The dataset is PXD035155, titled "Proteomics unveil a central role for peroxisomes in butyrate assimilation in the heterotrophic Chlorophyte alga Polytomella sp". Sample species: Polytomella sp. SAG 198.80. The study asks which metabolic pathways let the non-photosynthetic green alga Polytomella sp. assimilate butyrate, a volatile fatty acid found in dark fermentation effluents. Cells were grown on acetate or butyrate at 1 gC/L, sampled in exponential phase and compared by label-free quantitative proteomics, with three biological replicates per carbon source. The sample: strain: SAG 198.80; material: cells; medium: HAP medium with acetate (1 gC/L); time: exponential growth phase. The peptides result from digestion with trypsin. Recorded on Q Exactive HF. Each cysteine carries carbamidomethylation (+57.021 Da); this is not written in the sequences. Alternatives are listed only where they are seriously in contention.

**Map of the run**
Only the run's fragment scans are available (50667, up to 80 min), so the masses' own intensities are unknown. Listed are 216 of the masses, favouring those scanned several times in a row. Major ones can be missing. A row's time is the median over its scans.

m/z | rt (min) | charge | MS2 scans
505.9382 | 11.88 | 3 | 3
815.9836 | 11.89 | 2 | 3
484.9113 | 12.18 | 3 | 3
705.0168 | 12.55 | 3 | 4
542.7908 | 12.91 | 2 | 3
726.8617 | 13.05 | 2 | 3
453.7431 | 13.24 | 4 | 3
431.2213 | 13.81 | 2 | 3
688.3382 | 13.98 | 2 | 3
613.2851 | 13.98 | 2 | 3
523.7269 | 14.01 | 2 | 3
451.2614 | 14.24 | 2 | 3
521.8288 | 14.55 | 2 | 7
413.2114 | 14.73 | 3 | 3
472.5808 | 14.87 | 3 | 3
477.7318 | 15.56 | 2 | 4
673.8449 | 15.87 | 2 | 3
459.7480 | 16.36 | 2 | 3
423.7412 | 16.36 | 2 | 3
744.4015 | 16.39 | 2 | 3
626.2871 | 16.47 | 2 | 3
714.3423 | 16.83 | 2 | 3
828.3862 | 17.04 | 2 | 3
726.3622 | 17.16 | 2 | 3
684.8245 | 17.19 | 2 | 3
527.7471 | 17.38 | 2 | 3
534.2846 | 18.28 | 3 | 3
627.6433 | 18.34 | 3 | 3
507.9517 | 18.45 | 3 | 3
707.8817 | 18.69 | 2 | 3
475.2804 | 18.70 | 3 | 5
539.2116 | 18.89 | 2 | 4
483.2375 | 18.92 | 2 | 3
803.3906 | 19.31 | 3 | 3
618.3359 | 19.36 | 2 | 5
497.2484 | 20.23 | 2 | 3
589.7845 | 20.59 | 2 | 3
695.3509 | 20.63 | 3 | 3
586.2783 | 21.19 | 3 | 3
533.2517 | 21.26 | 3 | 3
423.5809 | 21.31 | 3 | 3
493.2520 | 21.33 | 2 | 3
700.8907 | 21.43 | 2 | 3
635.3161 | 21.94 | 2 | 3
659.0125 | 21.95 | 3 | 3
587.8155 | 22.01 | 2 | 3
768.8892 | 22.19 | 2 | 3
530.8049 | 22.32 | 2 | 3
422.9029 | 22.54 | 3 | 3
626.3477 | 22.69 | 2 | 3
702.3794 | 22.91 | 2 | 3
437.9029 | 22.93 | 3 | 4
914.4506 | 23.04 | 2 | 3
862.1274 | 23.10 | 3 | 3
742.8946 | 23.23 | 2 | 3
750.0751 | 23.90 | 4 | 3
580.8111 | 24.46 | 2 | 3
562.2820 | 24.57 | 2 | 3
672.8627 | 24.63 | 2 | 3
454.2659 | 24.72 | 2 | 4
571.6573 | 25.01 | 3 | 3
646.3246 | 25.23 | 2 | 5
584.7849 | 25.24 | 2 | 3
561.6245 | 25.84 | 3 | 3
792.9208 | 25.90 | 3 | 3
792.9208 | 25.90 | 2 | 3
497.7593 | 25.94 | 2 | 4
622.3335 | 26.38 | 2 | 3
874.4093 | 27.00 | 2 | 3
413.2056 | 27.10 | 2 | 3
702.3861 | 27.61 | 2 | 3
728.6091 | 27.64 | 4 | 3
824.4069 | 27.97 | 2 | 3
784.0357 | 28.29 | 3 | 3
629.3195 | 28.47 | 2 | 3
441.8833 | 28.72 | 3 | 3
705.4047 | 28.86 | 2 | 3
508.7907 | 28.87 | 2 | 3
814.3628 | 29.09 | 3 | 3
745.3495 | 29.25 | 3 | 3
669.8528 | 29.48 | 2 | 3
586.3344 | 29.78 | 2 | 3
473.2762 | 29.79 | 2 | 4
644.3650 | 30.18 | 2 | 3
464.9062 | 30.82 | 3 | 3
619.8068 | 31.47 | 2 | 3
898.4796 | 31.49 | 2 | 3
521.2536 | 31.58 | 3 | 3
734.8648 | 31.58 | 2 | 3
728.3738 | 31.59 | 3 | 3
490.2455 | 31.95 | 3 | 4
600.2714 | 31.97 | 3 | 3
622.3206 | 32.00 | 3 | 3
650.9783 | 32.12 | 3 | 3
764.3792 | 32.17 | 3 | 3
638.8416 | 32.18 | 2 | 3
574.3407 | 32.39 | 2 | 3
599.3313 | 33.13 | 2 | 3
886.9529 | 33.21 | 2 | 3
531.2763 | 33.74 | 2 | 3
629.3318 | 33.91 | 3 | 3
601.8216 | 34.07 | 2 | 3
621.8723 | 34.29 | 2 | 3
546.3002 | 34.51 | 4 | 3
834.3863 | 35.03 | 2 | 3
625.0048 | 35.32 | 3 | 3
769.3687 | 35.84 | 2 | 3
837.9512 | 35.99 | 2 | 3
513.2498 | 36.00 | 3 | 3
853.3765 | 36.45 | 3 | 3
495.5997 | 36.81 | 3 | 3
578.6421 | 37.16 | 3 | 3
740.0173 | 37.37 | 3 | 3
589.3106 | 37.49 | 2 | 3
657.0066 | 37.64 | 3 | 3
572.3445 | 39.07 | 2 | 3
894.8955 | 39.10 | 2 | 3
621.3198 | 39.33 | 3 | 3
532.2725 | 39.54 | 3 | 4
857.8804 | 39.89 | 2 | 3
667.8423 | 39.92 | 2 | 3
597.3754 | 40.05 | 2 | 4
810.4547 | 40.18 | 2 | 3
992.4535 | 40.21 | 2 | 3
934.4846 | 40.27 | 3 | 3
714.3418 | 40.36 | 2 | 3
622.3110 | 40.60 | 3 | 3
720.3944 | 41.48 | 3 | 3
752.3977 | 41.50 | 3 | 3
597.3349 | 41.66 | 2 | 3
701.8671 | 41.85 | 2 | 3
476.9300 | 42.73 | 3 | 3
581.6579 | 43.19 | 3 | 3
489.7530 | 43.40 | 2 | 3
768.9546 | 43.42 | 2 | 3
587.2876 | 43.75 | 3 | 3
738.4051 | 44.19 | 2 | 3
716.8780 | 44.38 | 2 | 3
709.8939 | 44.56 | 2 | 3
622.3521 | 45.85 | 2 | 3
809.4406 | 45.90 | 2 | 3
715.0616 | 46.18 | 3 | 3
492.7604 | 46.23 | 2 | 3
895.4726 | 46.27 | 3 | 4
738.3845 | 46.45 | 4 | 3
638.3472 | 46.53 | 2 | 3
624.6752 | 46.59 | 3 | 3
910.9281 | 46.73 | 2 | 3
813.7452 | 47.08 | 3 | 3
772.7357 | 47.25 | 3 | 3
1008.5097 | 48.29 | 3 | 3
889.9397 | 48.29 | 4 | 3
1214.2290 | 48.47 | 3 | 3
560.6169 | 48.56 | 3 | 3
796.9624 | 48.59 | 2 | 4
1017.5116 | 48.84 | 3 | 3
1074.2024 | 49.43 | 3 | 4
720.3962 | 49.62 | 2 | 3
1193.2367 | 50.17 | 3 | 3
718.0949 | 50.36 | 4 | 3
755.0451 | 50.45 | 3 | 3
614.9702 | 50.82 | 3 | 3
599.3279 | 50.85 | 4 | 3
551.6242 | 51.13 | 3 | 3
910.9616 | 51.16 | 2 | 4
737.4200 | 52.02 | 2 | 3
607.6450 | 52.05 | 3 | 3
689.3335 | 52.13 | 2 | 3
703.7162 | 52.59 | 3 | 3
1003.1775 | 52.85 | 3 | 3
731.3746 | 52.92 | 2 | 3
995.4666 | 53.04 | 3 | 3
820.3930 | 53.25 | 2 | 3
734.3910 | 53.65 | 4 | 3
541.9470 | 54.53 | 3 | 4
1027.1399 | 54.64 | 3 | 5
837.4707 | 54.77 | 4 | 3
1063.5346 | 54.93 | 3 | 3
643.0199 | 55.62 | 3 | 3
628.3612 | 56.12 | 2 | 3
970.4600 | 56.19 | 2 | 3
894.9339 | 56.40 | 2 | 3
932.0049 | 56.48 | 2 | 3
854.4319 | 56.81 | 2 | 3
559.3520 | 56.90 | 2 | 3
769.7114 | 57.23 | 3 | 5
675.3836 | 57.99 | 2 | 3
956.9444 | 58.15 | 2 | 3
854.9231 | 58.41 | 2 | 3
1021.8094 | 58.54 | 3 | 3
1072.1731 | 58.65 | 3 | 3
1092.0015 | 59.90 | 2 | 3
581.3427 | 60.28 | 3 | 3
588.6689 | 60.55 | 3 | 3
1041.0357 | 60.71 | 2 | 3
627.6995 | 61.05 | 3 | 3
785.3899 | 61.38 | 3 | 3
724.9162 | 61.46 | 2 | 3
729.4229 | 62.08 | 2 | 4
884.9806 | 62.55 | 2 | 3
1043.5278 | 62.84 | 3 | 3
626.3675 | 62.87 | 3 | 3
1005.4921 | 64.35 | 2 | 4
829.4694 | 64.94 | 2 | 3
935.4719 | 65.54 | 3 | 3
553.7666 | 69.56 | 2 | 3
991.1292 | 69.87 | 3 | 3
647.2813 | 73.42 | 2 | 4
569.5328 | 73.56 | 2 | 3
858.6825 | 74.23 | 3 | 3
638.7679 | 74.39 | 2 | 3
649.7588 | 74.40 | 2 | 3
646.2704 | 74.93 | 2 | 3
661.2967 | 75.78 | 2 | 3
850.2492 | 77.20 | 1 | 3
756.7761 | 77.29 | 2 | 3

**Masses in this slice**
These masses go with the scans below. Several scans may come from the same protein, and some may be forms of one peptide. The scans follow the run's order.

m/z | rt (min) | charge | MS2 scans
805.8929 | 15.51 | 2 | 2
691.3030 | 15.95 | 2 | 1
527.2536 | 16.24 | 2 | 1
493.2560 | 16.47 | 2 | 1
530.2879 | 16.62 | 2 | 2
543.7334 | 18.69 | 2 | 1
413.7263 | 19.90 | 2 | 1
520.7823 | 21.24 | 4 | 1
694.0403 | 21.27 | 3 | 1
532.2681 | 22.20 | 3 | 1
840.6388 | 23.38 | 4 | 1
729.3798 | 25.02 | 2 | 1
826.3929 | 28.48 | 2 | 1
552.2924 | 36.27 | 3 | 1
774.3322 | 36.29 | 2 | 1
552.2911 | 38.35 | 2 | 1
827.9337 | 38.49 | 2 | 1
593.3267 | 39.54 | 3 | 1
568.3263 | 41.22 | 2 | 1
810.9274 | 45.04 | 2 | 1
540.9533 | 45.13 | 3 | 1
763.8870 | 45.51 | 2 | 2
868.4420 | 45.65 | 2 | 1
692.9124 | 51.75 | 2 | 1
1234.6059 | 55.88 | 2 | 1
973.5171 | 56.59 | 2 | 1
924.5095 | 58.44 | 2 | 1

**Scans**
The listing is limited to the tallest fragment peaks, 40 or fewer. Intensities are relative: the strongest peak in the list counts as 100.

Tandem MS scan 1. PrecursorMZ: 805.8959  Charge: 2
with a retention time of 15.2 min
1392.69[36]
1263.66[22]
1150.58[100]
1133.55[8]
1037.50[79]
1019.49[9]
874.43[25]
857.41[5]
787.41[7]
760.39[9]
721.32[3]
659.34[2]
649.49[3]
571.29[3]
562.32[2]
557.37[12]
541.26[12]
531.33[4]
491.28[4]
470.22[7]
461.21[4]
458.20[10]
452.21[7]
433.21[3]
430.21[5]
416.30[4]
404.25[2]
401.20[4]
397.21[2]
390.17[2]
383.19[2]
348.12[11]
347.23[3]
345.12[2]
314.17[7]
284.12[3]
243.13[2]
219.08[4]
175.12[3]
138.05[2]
Candidate peptides:
#1 AM(+15.99)EILYNNDDLKR | 99%
Ion assignments: 175.12 y1, 219.08 b2, 243.13 internal EI, 284.12 b3-CH4SO, 348.12 b3, 390.17 internal M(+15.99)EI, 397.21 b4-CH4SO, 416.30 y3, 433.21 a4, 461.21 b4, 531.33 y4, 760.39 y6, 857.41 y7-NH3, 874.43 y7, 1019.49 y8-H2O, 1037.50 y8, 1133.55 y9-NH3, 1150.58 y9, 1263.66 y10, 1392.69 y11

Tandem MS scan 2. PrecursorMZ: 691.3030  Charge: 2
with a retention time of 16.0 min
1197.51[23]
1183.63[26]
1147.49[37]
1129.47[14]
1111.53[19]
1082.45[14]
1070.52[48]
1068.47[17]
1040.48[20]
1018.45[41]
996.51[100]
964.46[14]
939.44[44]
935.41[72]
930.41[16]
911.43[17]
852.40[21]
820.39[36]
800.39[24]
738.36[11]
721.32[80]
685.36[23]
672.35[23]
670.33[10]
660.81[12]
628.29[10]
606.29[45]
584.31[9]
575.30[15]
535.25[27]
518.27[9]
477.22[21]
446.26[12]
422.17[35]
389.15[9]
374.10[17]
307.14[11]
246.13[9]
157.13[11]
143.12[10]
Candidate peptides:
#1 AVEM(+15.99)DVDALCDK | 99%
Ion assignments: 143.12 a2, 389.15 internal LCD, 422.17 y3, 535.25 y4, 606.29 y5, 721.32 y6, 820.39 y7, 935.41 y8, 1018.45 y9-CH4SO, 1082.45 y9, 1147.49 y10-CH4SO
Further peaks fit a co-eluting peptide: ALEESNYELEGK/2 at m/z 691.33, with 446.26 y4, 575.30 y5, 738.36 y6, 939.44 y8

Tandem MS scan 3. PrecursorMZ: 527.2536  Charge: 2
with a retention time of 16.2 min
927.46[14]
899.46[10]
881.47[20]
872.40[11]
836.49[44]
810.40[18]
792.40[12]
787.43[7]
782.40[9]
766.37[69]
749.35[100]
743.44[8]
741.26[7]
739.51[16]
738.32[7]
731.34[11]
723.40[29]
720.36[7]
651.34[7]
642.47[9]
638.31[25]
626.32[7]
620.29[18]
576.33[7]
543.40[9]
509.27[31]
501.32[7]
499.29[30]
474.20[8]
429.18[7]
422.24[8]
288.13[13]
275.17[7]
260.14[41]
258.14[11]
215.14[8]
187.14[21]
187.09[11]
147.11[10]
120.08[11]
Candidate peptides:
#1 TWQESFQK | 99%
Ion assignments: 120.08 immonium F, 147.11 y1, 258.14 y2-NH3, 260.14 a2, 275.17 y2, 288.13 b2, 422.24 y3, 509.27 y4, 638.31 y5, 749.35 y6-NH3, 766.37 y6

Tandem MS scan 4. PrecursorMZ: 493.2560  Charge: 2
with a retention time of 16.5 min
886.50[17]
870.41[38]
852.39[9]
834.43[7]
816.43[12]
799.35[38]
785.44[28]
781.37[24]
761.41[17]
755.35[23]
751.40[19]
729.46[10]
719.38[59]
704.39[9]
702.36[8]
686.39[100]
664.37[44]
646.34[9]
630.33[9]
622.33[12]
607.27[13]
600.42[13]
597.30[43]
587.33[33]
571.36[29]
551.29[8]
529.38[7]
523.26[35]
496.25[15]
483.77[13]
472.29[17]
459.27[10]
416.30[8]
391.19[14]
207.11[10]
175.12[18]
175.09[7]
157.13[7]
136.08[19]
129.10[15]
Candidate peptides:
#1 YASLLM(+15.99)SGK | 90%
Ion assignments: 129.10 y1-H2O, 136.08 immonium Y, 207.11 a2, 551.29 y5, 664.37 y6, 751.40 y7

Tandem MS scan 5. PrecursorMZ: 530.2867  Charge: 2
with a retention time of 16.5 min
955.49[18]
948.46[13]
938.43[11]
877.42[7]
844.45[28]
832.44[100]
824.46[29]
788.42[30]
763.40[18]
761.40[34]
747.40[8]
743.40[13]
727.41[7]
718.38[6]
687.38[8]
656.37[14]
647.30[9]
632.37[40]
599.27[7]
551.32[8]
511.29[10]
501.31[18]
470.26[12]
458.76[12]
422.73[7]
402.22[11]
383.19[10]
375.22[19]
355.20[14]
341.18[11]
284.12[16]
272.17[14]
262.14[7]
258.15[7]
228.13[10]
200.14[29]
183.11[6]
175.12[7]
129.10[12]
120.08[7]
Candidate peptides:
#1 NLAETGVLDK | 99%
Ion assignments: 129.10 y1-H2O, 200.14 a2, 228.13 b2, 258.15 internal TGV, 262.14 y2, 375.22 y3, 632.37 y6, 743.40 y7-H2O, 761.40 y7, 832.44 y8

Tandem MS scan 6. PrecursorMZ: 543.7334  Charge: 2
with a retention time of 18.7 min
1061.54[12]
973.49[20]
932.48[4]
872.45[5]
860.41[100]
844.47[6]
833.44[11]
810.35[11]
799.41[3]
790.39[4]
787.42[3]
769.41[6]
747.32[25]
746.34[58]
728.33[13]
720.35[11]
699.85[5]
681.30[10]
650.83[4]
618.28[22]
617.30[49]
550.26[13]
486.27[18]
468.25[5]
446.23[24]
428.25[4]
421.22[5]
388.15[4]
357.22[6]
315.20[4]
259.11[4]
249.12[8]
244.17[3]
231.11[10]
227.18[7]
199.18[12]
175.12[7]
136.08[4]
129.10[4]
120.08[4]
Candidate peptides:
#1 EFEMEVM(+15.99)R | 90%
Ion assignments: 120.08 immonium F, 175.12 y1, 249.12 a2, 259.11 b2-H2O, 357.22 y3-CH4SO, 388.15 b3-H2O, 421.22 y3, 486.27 y4-CH4SO, 550.26 y4, 617.30 y5-CH4SO, 681.30 y5, 810.35 y6
Further peaks fit a co-eluting peptide: IILEGDVGDR/2 at m/z 543.79, with 227.18 b2, 446.23 y4, 618.28 y6, 747.32 y7, 860.41 y8, 973.49 y9

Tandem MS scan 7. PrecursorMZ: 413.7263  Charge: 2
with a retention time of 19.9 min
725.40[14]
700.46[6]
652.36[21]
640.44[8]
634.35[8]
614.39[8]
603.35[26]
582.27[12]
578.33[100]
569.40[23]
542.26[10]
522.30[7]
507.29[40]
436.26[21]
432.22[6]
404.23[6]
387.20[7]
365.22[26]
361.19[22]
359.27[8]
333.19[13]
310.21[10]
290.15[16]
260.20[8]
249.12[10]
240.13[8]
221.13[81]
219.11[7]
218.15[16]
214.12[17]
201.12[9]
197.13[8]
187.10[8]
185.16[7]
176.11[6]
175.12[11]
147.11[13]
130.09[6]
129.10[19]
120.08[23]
Candidate peptides:
#1 TFAAAFAK | 99%
Ion assignments: 120.08 immonium F, 129.10 y1-H2O, 130.09 y1-NH3, 147.11 y1, 201.12 y2-NH3, 214.12 internal AAA, 218.15 y2, 219.11 internal FA, 221.13 a2, 249.12 b2, 290.15 internal FAA, 361.19 internal FAAA, 365.22 y3, 436.26 y4, 507.29 y5, 578.33 y6, 725.40 y7

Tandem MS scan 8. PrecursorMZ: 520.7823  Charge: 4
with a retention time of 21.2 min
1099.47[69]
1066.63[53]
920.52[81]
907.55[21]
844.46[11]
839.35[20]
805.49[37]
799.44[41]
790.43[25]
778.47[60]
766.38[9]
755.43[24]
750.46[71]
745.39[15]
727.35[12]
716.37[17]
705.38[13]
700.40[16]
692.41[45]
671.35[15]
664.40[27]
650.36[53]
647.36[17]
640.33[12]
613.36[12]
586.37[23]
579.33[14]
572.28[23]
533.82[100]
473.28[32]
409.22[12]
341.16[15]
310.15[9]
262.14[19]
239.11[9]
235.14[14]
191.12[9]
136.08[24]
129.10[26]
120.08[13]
Candidate peptides:
#1 YVTHAVEVDPERPVLIDK | 90%
Ion assignments: 129.10 y1-H2O, 136.08 immonium Y, 235.14 a2, 262.14 y2, 310.15 internal THA, 533.82 y9(2+), 572.28 b5, 671.35 b6, 692.41 internal PERPVL, 705.38 y12(2+), 790.43 y14(2+), 844.46 b15-H2O(2+), 1066.63 y9

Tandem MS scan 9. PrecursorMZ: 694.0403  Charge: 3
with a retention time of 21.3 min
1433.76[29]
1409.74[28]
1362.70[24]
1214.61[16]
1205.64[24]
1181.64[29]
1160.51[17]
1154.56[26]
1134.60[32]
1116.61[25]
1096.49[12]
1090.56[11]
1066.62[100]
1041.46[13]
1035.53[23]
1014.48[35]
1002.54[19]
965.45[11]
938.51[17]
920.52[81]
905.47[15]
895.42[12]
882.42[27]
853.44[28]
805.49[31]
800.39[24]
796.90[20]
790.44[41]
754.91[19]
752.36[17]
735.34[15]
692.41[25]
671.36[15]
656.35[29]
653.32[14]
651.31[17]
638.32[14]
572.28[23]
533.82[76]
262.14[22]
Same neutral mass as scan 8, at another charge and at about the same time. Shared peaks include that scan's b5, b6, y2, y9, y9(2+) and y14(2+).
Candidate peptides:
#1 YVTHAVEVDPERPVLIDK | 99%
Ion assignments: 262.14 y2, 533.82 y9(2+), 572.28 b5, 671.36 b6, 692.41 internal PERPVL, 754.91 y13(2+), 790.44 y14(2+), 796.90 b14(2+), 800.39 b7, 853.44 b15(2+), 1014.48 b9, 1066.62 y9, 1181.64 y10, 1409.74 y12

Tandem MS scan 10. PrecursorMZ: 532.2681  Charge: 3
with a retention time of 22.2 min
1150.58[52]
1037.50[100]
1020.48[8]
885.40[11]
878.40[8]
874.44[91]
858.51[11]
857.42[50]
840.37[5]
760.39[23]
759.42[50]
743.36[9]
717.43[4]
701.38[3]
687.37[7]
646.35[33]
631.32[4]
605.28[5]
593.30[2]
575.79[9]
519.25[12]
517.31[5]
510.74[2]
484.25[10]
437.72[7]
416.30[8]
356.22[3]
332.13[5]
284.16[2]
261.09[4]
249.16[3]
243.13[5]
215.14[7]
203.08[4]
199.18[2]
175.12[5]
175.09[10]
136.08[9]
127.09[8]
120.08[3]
Compared with scan 1, this peptide measures about 15.99 Da lighter. Shared peaks include scan 1's y1, y3, y6, y7, y8 and y9. Moved by the same mass: that scan's b2 to 203.08, b3 to 332.13.
Candidate peptides:
#1 AMEILYNNDDLKR | 99%
Ion assignments: 136.08 immonium Y, 175.09 a2, 175.12 y1, 203.08 b2, 215.14 internal EI-CO, 243.13 internal EI, 261.09 internal ME, 332.13 b3, 356.22 internal EIL, 416.30 y3, 437.72 y7(2+), 510.74 y8-NH3(2+), 519.25 y8(2+), 575.79 y9(2+), 646.35 y5, 743.36 y6-NH3, 760.39 y6, 874.44 y7, 1020.48 y8-NH3, 1037.50 y8, 1150.58 y9

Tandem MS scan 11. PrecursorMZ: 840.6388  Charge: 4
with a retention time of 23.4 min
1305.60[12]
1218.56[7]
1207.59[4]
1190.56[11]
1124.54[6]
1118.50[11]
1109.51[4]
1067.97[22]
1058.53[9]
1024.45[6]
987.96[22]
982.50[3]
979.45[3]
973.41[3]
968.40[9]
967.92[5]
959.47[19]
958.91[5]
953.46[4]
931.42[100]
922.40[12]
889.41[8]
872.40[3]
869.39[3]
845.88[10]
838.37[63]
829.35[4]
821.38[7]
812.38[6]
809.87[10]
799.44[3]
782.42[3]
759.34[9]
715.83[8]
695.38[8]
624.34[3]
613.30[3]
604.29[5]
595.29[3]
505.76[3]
Candidate peptides:
#1 ERPVAAASGNGNTCIWGTSPESIDQAEDRDR | 90%
Ion assignments: 505.76 b11(2+), 604.29 b13-H2O(2+), 613.30 b13(2+), 624.34 b6, 695.38 b7, 715.83 y12(2+), 759.34 y13(2+), 782.42 b8, 809.87 y14(2+), 838.37 y15(2+), 889.41 y7, 922.40 y16-H2O(2+), 931.42 y16(2+), 953.46 b10, 979.45 y17-NH3(2+), 987.96 y17(2+), 1067.97 y18(2+), 1109.51 y19-H2O(2+), 1118.50 y19(2+), 1124.54 b12, 1207.59 b13-H2O

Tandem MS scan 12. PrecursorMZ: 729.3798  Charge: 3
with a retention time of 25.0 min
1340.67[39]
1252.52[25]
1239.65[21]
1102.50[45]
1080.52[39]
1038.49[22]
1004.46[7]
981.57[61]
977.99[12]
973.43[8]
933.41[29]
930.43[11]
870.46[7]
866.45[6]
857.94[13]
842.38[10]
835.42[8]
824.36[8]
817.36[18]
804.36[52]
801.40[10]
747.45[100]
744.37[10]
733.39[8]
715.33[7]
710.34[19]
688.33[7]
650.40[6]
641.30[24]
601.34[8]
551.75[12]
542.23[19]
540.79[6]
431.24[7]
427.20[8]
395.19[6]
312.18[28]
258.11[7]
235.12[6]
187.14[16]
Candidate peptides:
#1 TLQEINFTEEPHPPHVAVK | 90%
Ion assignments: 187.14 a2, 431.24 internal PPHV, 601.34 internal PPHVAV, 650.40 y6, 744.37 y13(2+), 747.45 y7, 801.40 y14(2+), 857.94 y15(2+), 930.43 b8-NH3, 977.99 y17-NH3(2+), 981.57 y9, 1239.65 y11, 1340.67 y12

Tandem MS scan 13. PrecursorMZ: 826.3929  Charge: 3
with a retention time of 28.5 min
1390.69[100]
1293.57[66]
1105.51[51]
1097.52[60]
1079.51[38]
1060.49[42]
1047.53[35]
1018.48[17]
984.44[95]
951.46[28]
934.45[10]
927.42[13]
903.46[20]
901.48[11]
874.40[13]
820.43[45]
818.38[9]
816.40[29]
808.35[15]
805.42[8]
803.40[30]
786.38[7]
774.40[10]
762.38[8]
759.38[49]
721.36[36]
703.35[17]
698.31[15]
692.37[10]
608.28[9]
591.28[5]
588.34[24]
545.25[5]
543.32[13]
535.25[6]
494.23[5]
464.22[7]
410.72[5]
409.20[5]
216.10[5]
Candidate peptides:
#1 NHEINLVMMTSTSDEADLRDGK at M+1 | 99%
Ion assignments: 410.72 b7(2+), 494.23 b4, 588.34 y5, 608.28 b5, 703.35 b6-H2O, 721.36 b6, 774.40 y7, 803.40 b7-NH3, 820.43 b7, 903.46 y8, 934.45 b8-NH3, 951.46 b8, 1018.48 y9, 1079.51 b19(2+), 1105.51 y10, 1293.57 y12

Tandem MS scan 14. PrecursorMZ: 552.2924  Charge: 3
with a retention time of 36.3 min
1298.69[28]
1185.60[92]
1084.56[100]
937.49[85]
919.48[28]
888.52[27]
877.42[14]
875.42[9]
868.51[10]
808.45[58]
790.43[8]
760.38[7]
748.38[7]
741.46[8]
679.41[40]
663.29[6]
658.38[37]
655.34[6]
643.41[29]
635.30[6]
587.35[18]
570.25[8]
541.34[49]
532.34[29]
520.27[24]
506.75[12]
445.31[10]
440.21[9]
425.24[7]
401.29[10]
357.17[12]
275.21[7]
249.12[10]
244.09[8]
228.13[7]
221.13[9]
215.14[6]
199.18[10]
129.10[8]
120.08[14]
Candidate peptides:
#1 LNELTFEEFSGLKK | 99%
Ion assignments: 120.08 immonium F, 129.10 y1-H2O, 215.14 internal LT, 221.13 internal TF-CO, 228.13 b2, 244.09 internal NE, 249.12 internal TF, 275.21 y2, 357.17 b3, 445.31 y4, 532.34 y5, 679.41 y6, 790.43 y7-H2O, 808.45 y7, 919.48 y8-H2O, 937.49 y8, 1084.56 y9, 1185.60 y10, 1298.69 y11
Further peaks fit a co-eluting peptide: LLELDPEFK/2 at m/z 552.30, with 520.27 y4, 635.30 y5, 748.38 y6, 877.42 y7

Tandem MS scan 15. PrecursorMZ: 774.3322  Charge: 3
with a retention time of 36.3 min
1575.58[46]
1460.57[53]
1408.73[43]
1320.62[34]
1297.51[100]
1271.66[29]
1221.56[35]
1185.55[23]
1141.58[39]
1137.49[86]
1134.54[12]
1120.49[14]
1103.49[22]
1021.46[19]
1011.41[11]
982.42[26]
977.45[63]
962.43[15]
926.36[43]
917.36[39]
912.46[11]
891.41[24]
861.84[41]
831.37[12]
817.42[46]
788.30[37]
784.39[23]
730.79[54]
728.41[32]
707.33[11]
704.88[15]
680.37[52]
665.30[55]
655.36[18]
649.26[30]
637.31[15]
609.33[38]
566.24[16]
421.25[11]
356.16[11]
Candidate peptides:
#1 IGQGIEFDYCCCHASFSLR at M+1 | 90%
#2 IGQ(+0.98)GIEFDYCCCHASFSLR | 5%
The extra dalton could be deamidation or an isotope peak.
Ion assignments for the leading candidate: 609.33 y5, 649.26 y10(2+), 680.37 y6, 730.79 y11(2+), 788.30 y12(2+), 817.42 y7, 861.84 y13(2+), 917.36 y14-H2O(2+), 926.36 y14(2+), 977.45 y8, 1011.41 y16(2+), 1137.49 y9, 1297.51 y10, 1460.57 y11

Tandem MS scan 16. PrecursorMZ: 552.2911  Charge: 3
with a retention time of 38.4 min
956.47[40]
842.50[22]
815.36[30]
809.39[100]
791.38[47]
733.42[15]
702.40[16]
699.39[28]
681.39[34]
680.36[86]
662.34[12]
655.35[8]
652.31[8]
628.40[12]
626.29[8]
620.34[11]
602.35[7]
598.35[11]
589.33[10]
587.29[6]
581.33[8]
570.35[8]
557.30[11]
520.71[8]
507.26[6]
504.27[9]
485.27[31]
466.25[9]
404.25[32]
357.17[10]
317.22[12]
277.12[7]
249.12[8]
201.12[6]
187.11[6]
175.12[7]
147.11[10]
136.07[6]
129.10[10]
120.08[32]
Candidate peptides:
#1 KLNELTFEEFSGLK | 99%
Ion assignments: 120.08 immonium F, 129.10 y1-H2O, 147.11 y1, 249.12 internal TF, 277.12 internal FE, 317.22 y3, 357.17 internal LNE, 404.25 y4, 485.27 b4, 570.35 a5, 581.33 b5-NH3, 598.35 b5, 662.34 y6-H2O, 680.36 y6, 681.39 b6-H2O, 699.39 b6, 791.38 y7-H2O, 809.39 y7, 956.47 y8

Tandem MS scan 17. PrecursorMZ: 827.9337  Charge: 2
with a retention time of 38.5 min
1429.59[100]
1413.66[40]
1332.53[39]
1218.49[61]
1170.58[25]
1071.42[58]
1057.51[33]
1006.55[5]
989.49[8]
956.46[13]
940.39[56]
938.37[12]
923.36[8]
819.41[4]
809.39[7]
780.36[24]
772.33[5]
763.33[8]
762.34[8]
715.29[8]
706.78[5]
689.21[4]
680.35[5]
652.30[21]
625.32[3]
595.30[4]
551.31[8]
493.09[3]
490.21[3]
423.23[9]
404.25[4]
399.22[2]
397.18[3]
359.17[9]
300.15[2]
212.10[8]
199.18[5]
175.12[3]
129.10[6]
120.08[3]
The same neutral mass as scan 16, at another charge and at about the same time. Recurring here: that scan's y4, y6, y7 and y8.
Candidate peptides:
#1 KLNELTFEEFSGLK | 99%
Ion assignments: 120.08 immonium F, 129.10 y1-H2O, 404.25 y4, 551.31 y5, 680.35 y6, 809.39 y7, 819.41 precursor-NH3(2+), 956.46 y8, 1057.51 y9, 1170.58 y10, 1413.66 y12

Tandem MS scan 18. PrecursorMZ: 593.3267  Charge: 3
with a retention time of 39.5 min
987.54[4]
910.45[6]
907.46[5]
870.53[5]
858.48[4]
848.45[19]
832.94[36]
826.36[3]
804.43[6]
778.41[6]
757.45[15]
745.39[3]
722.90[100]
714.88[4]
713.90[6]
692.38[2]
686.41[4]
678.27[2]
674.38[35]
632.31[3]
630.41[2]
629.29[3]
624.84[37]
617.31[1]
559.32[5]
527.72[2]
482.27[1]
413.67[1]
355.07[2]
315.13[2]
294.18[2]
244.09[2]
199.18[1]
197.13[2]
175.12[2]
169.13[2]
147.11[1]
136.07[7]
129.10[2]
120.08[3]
Candidate peptides:
#1 LGYPVMIRPSYVLGGR | 99%
Ion assignments: 136.07 immonium Y, 169.13 internal PV-CO, 175.12 y1, 197.13 internal PV, 482.27 y13(3+), 559.32 y10(2+), 624.84 y11(2+), 674.38 y12(2+), 713.90 y13-H2O(2+), 722.90 y13(2+), 804.43 y14(2+), 832.94 y15(2+), 848.45 y8, 987.54 y9-NH3

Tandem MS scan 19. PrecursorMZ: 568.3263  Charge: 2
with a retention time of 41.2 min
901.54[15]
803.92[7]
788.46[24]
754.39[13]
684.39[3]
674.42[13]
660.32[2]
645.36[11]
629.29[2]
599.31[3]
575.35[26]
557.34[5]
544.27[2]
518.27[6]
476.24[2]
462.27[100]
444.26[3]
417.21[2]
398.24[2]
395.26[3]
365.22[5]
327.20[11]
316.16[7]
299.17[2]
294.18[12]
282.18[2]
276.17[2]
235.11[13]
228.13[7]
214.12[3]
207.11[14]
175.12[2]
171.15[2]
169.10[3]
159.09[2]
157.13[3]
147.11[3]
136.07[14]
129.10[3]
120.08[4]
Candidate peptides:
#1 YALNVIPAFK | 99%
Ion assignments: 120.08 immonium F, 129.10 y1-H2O, 136.07 immonium Y, 147.11 y1, 169.10 internal PA, 207.11 a2, 214.12 internal NV, 228.13 internal LN, 235.11 b2, 276.17 y2-H2O, 282.18 internal IPA, 294.18 y2, 299.17 internal ALN, 316.16 internal PAF, 327.20 internal LNV, 365.22 y3, 398.24 internal ALNV, 444.26 y4-H2O, 462.27 y4, 544.27 b5-NH3, 575.35 y5, 674.42 y6, 788.46 y7, 901.54 y8

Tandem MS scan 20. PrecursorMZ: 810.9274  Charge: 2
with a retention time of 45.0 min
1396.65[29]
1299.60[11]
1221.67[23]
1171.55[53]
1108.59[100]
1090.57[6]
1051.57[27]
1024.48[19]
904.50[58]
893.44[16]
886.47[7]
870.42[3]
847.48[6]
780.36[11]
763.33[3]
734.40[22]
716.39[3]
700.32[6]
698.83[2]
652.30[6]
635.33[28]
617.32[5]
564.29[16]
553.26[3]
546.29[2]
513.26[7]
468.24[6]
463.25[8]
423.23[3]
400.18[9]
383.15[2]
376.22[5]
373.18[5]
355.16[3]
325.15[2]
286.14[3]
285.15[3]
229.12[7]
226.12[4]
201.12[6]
Candidate peptides:
#1 DLGNLGFGLVATSGTAK | 99%
Ion assignments: 201.12 a2, 229.12 b2, 285.15 internal LGN, 286.14 b3, 376.22 y4, 383.15 b4-NH3, 400.18 b4, 463.25 y5, 513.26 b5, 553.26 b6-NH3, 564.29 y6, 617.32 y7-H2O, 635.33 y7, 700.32 b7-NH3, 716.39 y8-H2O, 734.40 y8, 847.48 y9, 870.42 b9-NH3, 904.50 y10, 1051.57 y11, 1090.57 y12-H2O, 1108.59 y12, 1221.67 y13

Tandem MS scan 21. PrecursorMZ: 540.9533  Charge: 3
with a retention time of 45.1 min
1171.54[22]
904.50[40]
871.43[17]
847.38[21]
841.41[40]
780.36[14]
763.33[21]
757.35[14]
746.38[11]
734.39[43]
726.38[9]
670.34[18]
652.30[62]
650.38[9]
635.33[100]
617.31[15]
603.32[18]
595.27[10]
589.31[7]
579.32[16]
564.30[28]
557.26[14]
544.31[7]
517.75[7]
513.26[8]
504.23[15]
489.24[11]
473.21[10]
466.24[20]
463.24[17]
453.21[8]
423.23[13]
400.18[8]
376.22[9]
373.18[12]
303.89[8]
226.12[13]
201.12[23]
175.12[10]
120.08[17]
The same neutral mass as scan 20, in a different charge state and at about the same time. Recurring here: scan 20's b4, b5, y4, y5, y6, y7, y8 and y10.
Candidate peptides:
#1 DLGNLGFGLVATSGTAK | 99%
Ion assignments: 120.08 immonium F, 201.12 a2, 376.22 y4, 400.18 b4, 463.24 y5, 513.26 b5, 564.30 y6, 617.31 y7-H2O, 635.33 y7, 734.39 y8, 757.35 b8-NH3, 904.50 y10

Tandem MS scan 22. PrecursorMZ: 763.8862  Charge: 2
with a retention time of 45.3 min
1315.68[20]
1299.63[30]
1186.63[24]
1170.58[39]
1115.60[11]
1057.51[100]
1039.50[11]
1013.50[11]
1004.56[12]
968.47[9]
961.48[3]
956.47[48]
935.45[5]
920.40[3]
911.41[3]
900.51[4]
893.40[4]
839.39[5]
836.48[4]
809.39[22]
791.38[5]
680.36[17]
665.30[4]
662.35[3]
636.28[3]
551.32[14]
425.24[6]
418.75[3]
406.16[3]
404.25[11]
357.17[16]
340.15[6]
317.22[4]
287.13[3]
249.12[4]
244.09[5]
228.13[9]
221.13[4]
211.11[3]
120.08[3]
Compared with scan 16, the neutral mass is about 128.09 Da lighter. Recurring here: that scan's y3, y4, y6, y7 and y8. Shifted by that mass: scan 16's b4 to 357.17 (b3 here).
Candidate peptides:
#1 LNELTFEEFSGLK | 99%
Ion assignments: 120.08 immonium F, 211.11 b2-NH3, 221.13 internal TF-CO, 228.13 b2, 244.09 internal NE, 249.12 internal TF, 317.22 y3, 340.15 b3-NH3, 357.17 b3, 404.25 y4, 406.16 internal FEE, 551.32 y5, 662.35 y6-H2O, 680.36 y6, 809.39 y7, 956.47 y8, 1039.50 y9-H2O, 1057.51 y9, 1299.63 y11

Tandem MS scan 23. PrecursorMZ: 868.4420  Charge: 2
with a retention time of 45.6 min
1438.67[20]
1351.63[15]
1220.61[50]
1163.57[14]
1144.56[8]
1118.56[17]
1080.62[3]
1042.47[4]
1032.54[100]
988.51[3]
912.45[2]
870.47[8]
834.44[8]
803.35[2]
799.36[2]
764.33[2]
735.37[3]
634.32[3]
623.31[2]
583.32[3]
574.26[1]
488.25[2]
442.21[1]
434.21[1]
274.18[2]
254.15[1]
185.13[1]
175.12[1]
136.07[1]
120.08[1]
Candidate peptides:
#1 LALSMGMPTVTTVAGMR | 99%
Ion assignments: 175.12 y1, 185.13 b2, 434.21 y4, 634.32 y6, 735.37 y7, 834.44 y8, 1032.54 y10, 1163.57 y11, 1220.61 y12, 1351.63 y13, 1438.67 y14

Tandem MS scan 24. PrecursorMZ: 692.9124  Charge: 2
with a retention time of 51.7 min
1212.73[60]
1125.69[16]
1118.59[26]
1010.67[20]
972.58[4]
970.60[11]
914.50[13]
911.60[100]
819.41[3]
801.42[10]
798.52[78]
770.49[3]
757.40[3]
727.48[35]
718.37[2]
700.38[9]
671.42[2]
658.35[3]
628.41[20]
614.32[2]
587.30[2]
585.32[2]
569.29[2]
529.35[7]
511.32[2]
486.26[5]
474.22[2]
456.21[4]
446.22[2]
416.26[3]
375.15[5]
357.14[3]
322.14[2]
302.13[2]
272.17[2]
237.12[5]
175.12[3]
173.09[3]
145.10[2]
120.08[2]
Candidate peptides:
#1 SASDILAVVLLQR | 75%
Ion assignments: 175.12 y1, 416.26 y3, 446.22 a5, 456.21 b5-H2O, 474.22 b5, 529.35 y4, 569.29 b6-H2O, 587.30 b6, 628.41 y5, 658.35 b7, 727.48 y6, 757.40 b8, 798.52 y7, 911.60 y8

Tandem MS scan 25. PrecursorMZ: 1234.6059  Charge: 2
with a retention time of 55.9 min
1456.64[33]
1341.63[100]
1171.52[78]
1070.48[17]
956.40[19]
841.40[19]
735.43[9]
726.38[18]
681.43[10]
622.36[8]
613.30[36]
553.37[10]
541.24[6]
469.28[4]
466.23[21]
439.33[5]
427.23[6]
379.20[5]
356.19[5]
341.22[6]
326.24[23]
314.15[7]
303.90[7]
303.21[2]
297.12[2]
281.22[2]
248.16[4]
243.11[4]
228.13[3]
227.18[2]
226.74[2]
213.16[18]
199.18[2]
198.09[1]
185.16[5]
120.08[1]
Candidate peptides:
#1 IVILNQAMEDGLTNDDIFSMTK | 99%
Ion assignments: 120.08 immonium F, 185.16 a2, 199.18 internal IL-CO, 213.16 b2, 227.18 internal IL, 228.13 internal LN, 243.11 internal NQ, 248.16 y2, 314.15 internal NQA, 326.24 b3, 341.22 internal ILN, 356.19 internal LNQ, 379.20 y3, 427.23 internal LNQA, 439.33 b4, 466.23 y4, 469.28 internal ILNQ, 553.37 b5, 613.30 y5, 681.43 b6, 726.38 y6, 735.43 b7-NH3, 841.40 y7, 1070.48 y9, 1171.52 y10, 1341.63 y12, 1456.64 y13

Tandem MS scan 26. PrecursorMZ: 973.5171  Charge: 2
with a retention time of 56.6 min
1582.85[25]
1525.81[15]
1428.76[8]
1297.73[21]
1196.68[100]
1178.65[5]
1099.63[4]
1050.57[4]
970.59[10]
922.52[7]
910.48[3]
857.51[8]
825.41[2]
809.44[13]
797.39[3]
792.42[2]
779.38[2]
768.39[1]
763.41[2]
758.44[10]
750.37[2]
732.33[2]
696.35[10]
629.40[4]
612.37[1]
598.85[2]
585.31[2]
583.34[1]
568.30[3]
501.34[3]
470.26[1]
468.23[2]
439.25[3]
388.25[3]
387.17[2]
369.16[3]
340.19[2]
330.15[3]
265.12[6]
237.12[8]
Candidate peptides:
#1 TYVGPMTPELVEQILQK | 99%
Ion assignments: 237.12 a2, 265.12 b2, 330.15 internal PMT, 340.19 internal PEL, 387.17 internal GPMT, 388.25 y3, 439.25 internal PELV, 470.26 internal LVEQ, 501.34 y4, 568.30 internal PELVE, 598.85 y10(2+), 612.37 y5-NH3, 629.40 y5, 696.35 internal PELVEQ, 732.33 b7-H2O, 758.44 y6, 763.41 y13(2+), 857.51 y7, 970.59 y8, 1099.63 y9, 1196.68 y10, 1297.73 y11, 1428.76 y12, 1525.81 y13, 1582.85 y14

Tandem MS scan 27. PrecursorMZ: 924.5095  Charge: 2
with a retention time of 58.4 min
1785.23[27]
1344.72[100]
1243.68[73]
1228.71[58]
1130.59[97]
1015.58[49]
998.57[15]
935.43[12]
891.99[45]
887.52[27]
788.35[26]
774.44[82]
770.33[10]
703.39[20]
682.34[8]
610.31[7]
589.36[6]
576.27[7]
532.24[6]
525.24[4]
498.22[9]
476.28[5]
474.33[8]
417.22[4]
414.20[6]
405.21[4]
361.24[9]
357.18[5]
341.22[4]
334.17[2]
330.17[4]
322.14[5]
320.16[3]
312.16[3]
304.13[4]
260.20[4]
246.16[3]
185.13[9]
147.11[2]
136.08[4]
Candidate peptides:
#1 LAVGYTLDQIANDITLK | 99%
Ion assignments: 136.08 immonium Y, 147.11 y1, 185.13 b2, 260.20 y2, 304.13 internal GYT-H2O, 320.16 internal VGY, 322.14 internal GYT, 341.22 b4, 357.18 internal LDQ, 361.24 y3, 414.20 internal IAND, 474.33 y4, 589.36 y5, 703.39 y6, 774.44 y7, 887.52 y8, 1015.58 y9, 1130.59 y10, 1243.68 y11, 1344.72 y12

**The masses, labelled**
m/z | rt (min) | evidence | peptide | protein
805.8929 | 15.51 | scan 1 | AM(+15.99)EILYNNDDLKR | Carbamoyl phosphate synthase arginine-specific large chain, chloroplastic (A0A7S0YCQ4)
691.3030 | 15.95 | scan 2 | AVEM(+15.99)DVDALCDK | Carbamoyl phosphate synthase arginine-specific large chain, chloroplastic (A0A7S0YCQ4)
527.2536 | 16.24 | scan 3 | TWQESFQK | Carbamoyl phosphate synthase arginine-specific large chain, chloroplastic (A0A7S0YCQ4)
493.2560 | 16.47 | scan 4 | YASLLM(+15.99)SGK | Carbamoyl phosphate synthase arginine-specific large chain, chloroplastic (A0A7S0YCQ4)
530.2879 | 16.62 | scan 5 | NLAETGVLDK | Carbamoyl phosphate synthase arginine-specific large chain, chloroplastic (A0A7S0YCQ4)
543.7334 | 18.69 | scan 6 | EFEMEVM(+15.99)R | Carbamoyl phosphate synthase arginine-specific large chain, chloroplastic (A0A7S0YCQ4)
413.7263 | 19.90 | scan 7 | TFAAAFAK | Carbamoyl phosphate synthase arginine-specific large chain, chloroplastic (A0A7S0YCQ4)
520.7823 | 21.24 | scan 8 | YVTHAVEVDPERPVLIDK | Carbamoyl phosphate synthase arginine-specific large chain, chloroplastic (A0A7S0YCQ4)
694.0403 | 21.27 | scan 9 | YVTHAVEVDPERPVLIDK | Carbamoyl phosphate synthase arginine-specific large chain, chloroplastic (A0A7S0YCQ4)
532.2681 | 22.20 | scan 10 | AMEILYNNDDLKR | Carbamoyl phosphate synthase arginine-specific large chain, chloroplastic (A0A7S0YCQ4)
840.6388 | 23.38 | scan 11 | ERPVAAASGNGNTCIWGTSPESIDQAEDRDR | Carbamoyl phosphate synthase arginine-specific large chain, chloroplastic (A0A7S0YCQ4)
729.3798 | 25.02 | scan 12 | TLQEINFTEEPHPPHVAVK | Carbamoyl phosphate synthase arginine-specific large chain, chloroplastic (A0A7S0YCQ4)
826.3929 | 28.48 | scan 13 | NHEINLVMMTSTSDEADLRDGK at M+1 | Carbamoyl phosphate synthase arginine-specific large chain, chloroplastic (A0A7S0YCQ4)
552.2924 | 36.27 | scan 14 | LNELTFEEFSGLKK | Carbamoyl phosphate synthase arginine-specific large chain, chloroplastic (A0A7S0YCQ4)
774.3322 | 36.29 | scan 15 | IGQGIEFDYCCCHASFSLR at M+1 | Carbamoyl phosphate synthase arginine-specific large chain, chloroplastic (A0A7S0YCQ4)
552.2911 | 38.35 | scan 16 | KLNELTFEEFSGLK | Carbamoyl phosphate synthase arginine-specific large chain, chloroplastic (A0A7S0YCQ4)
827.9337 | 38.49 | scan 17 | KLNELTFEEFSGLK | Carbamoyl phosphate synthase arginine-specific large chain, chloroplastic (A0A7S0YCQ4)
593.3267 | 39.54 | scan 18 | LGYPVMIRPSYVLGGR | Carbamoyl phosphate synthase arginine-specific large chain, chloroplastic (A0A7S0YCQ4)
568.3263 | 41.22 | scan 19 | YALNVIPAFK | Carbamoyl phosphate synthase arginine-specific large chain, chloroplastic (A0A7S0YCQ4)
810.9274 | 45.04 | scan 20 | DLGNLGFGLVATSGTAK | Carbamoyl phosphate synthase arginine-specific large chain, chloroplastic (A0A7S0YCQ4)
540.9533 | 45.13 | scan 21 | DLGNLGFGLVATSGTAK | Carbamoyl phosphate synthase arginine-specific large chain, chloroplastic (A0A7S0YCQ4)
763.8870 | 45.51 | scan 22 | LNELTFEEFSGLK | Carbamoyl phosphate synthase arginine-specific large chain, chloroplastic (A0A7S0YCQ4)
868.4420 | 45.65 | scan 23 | LALSMGMPTVTTVAGMR | Carbamoyl phosphate synthase arginine-specific large chain, chloroplastic (A0A7S0YCQ4)
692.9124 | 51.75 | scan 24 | SASDILAVVLLQR (uncertain) | -
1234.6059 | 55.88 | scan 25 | IVILNQAMEDGLTNDDIFSMTK | Carbamoyl phosphate synthase arginine-specific large chain, chloroplastic (A0A7S0YCQ4)
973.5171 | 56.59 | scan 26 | TYVGPMTPELVEQILQK | Carbamoyl phosphate synthase arginine-specific large chain, chloroplastic (A0A7S0YCQ4)
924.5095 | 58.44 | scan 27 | LAVGYTLDQIANDITLK | Carbamoyl phosphate synthase arginine-specific large chain, chloroplastic (A0A7S0YCQ4)

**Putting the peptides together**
- Scans 1, 2, 3, 4, 5, 6, 7, 8, 9, 10, 11, 12, 13, 14, 15, 16, 17, 18, 19, 20, 21, 22, 23, 25, 26 and 27: 22 peptides of Carbamoyl phosphate synthase arginine-specific large chain, chloroplastic (PPAR00522_LOCUS9383, A0A7S0YCQ4, Polytomella parva). These scans cover residues 22-38, 59-68, 174-181, 285-301, 348-355, 393-414, 437-451, 475-484, 528-546, 616-646, 677-723, 728-739, 834-861, 893-900, 933-949, 977-998 and 1003-1019 of its 1055 residues.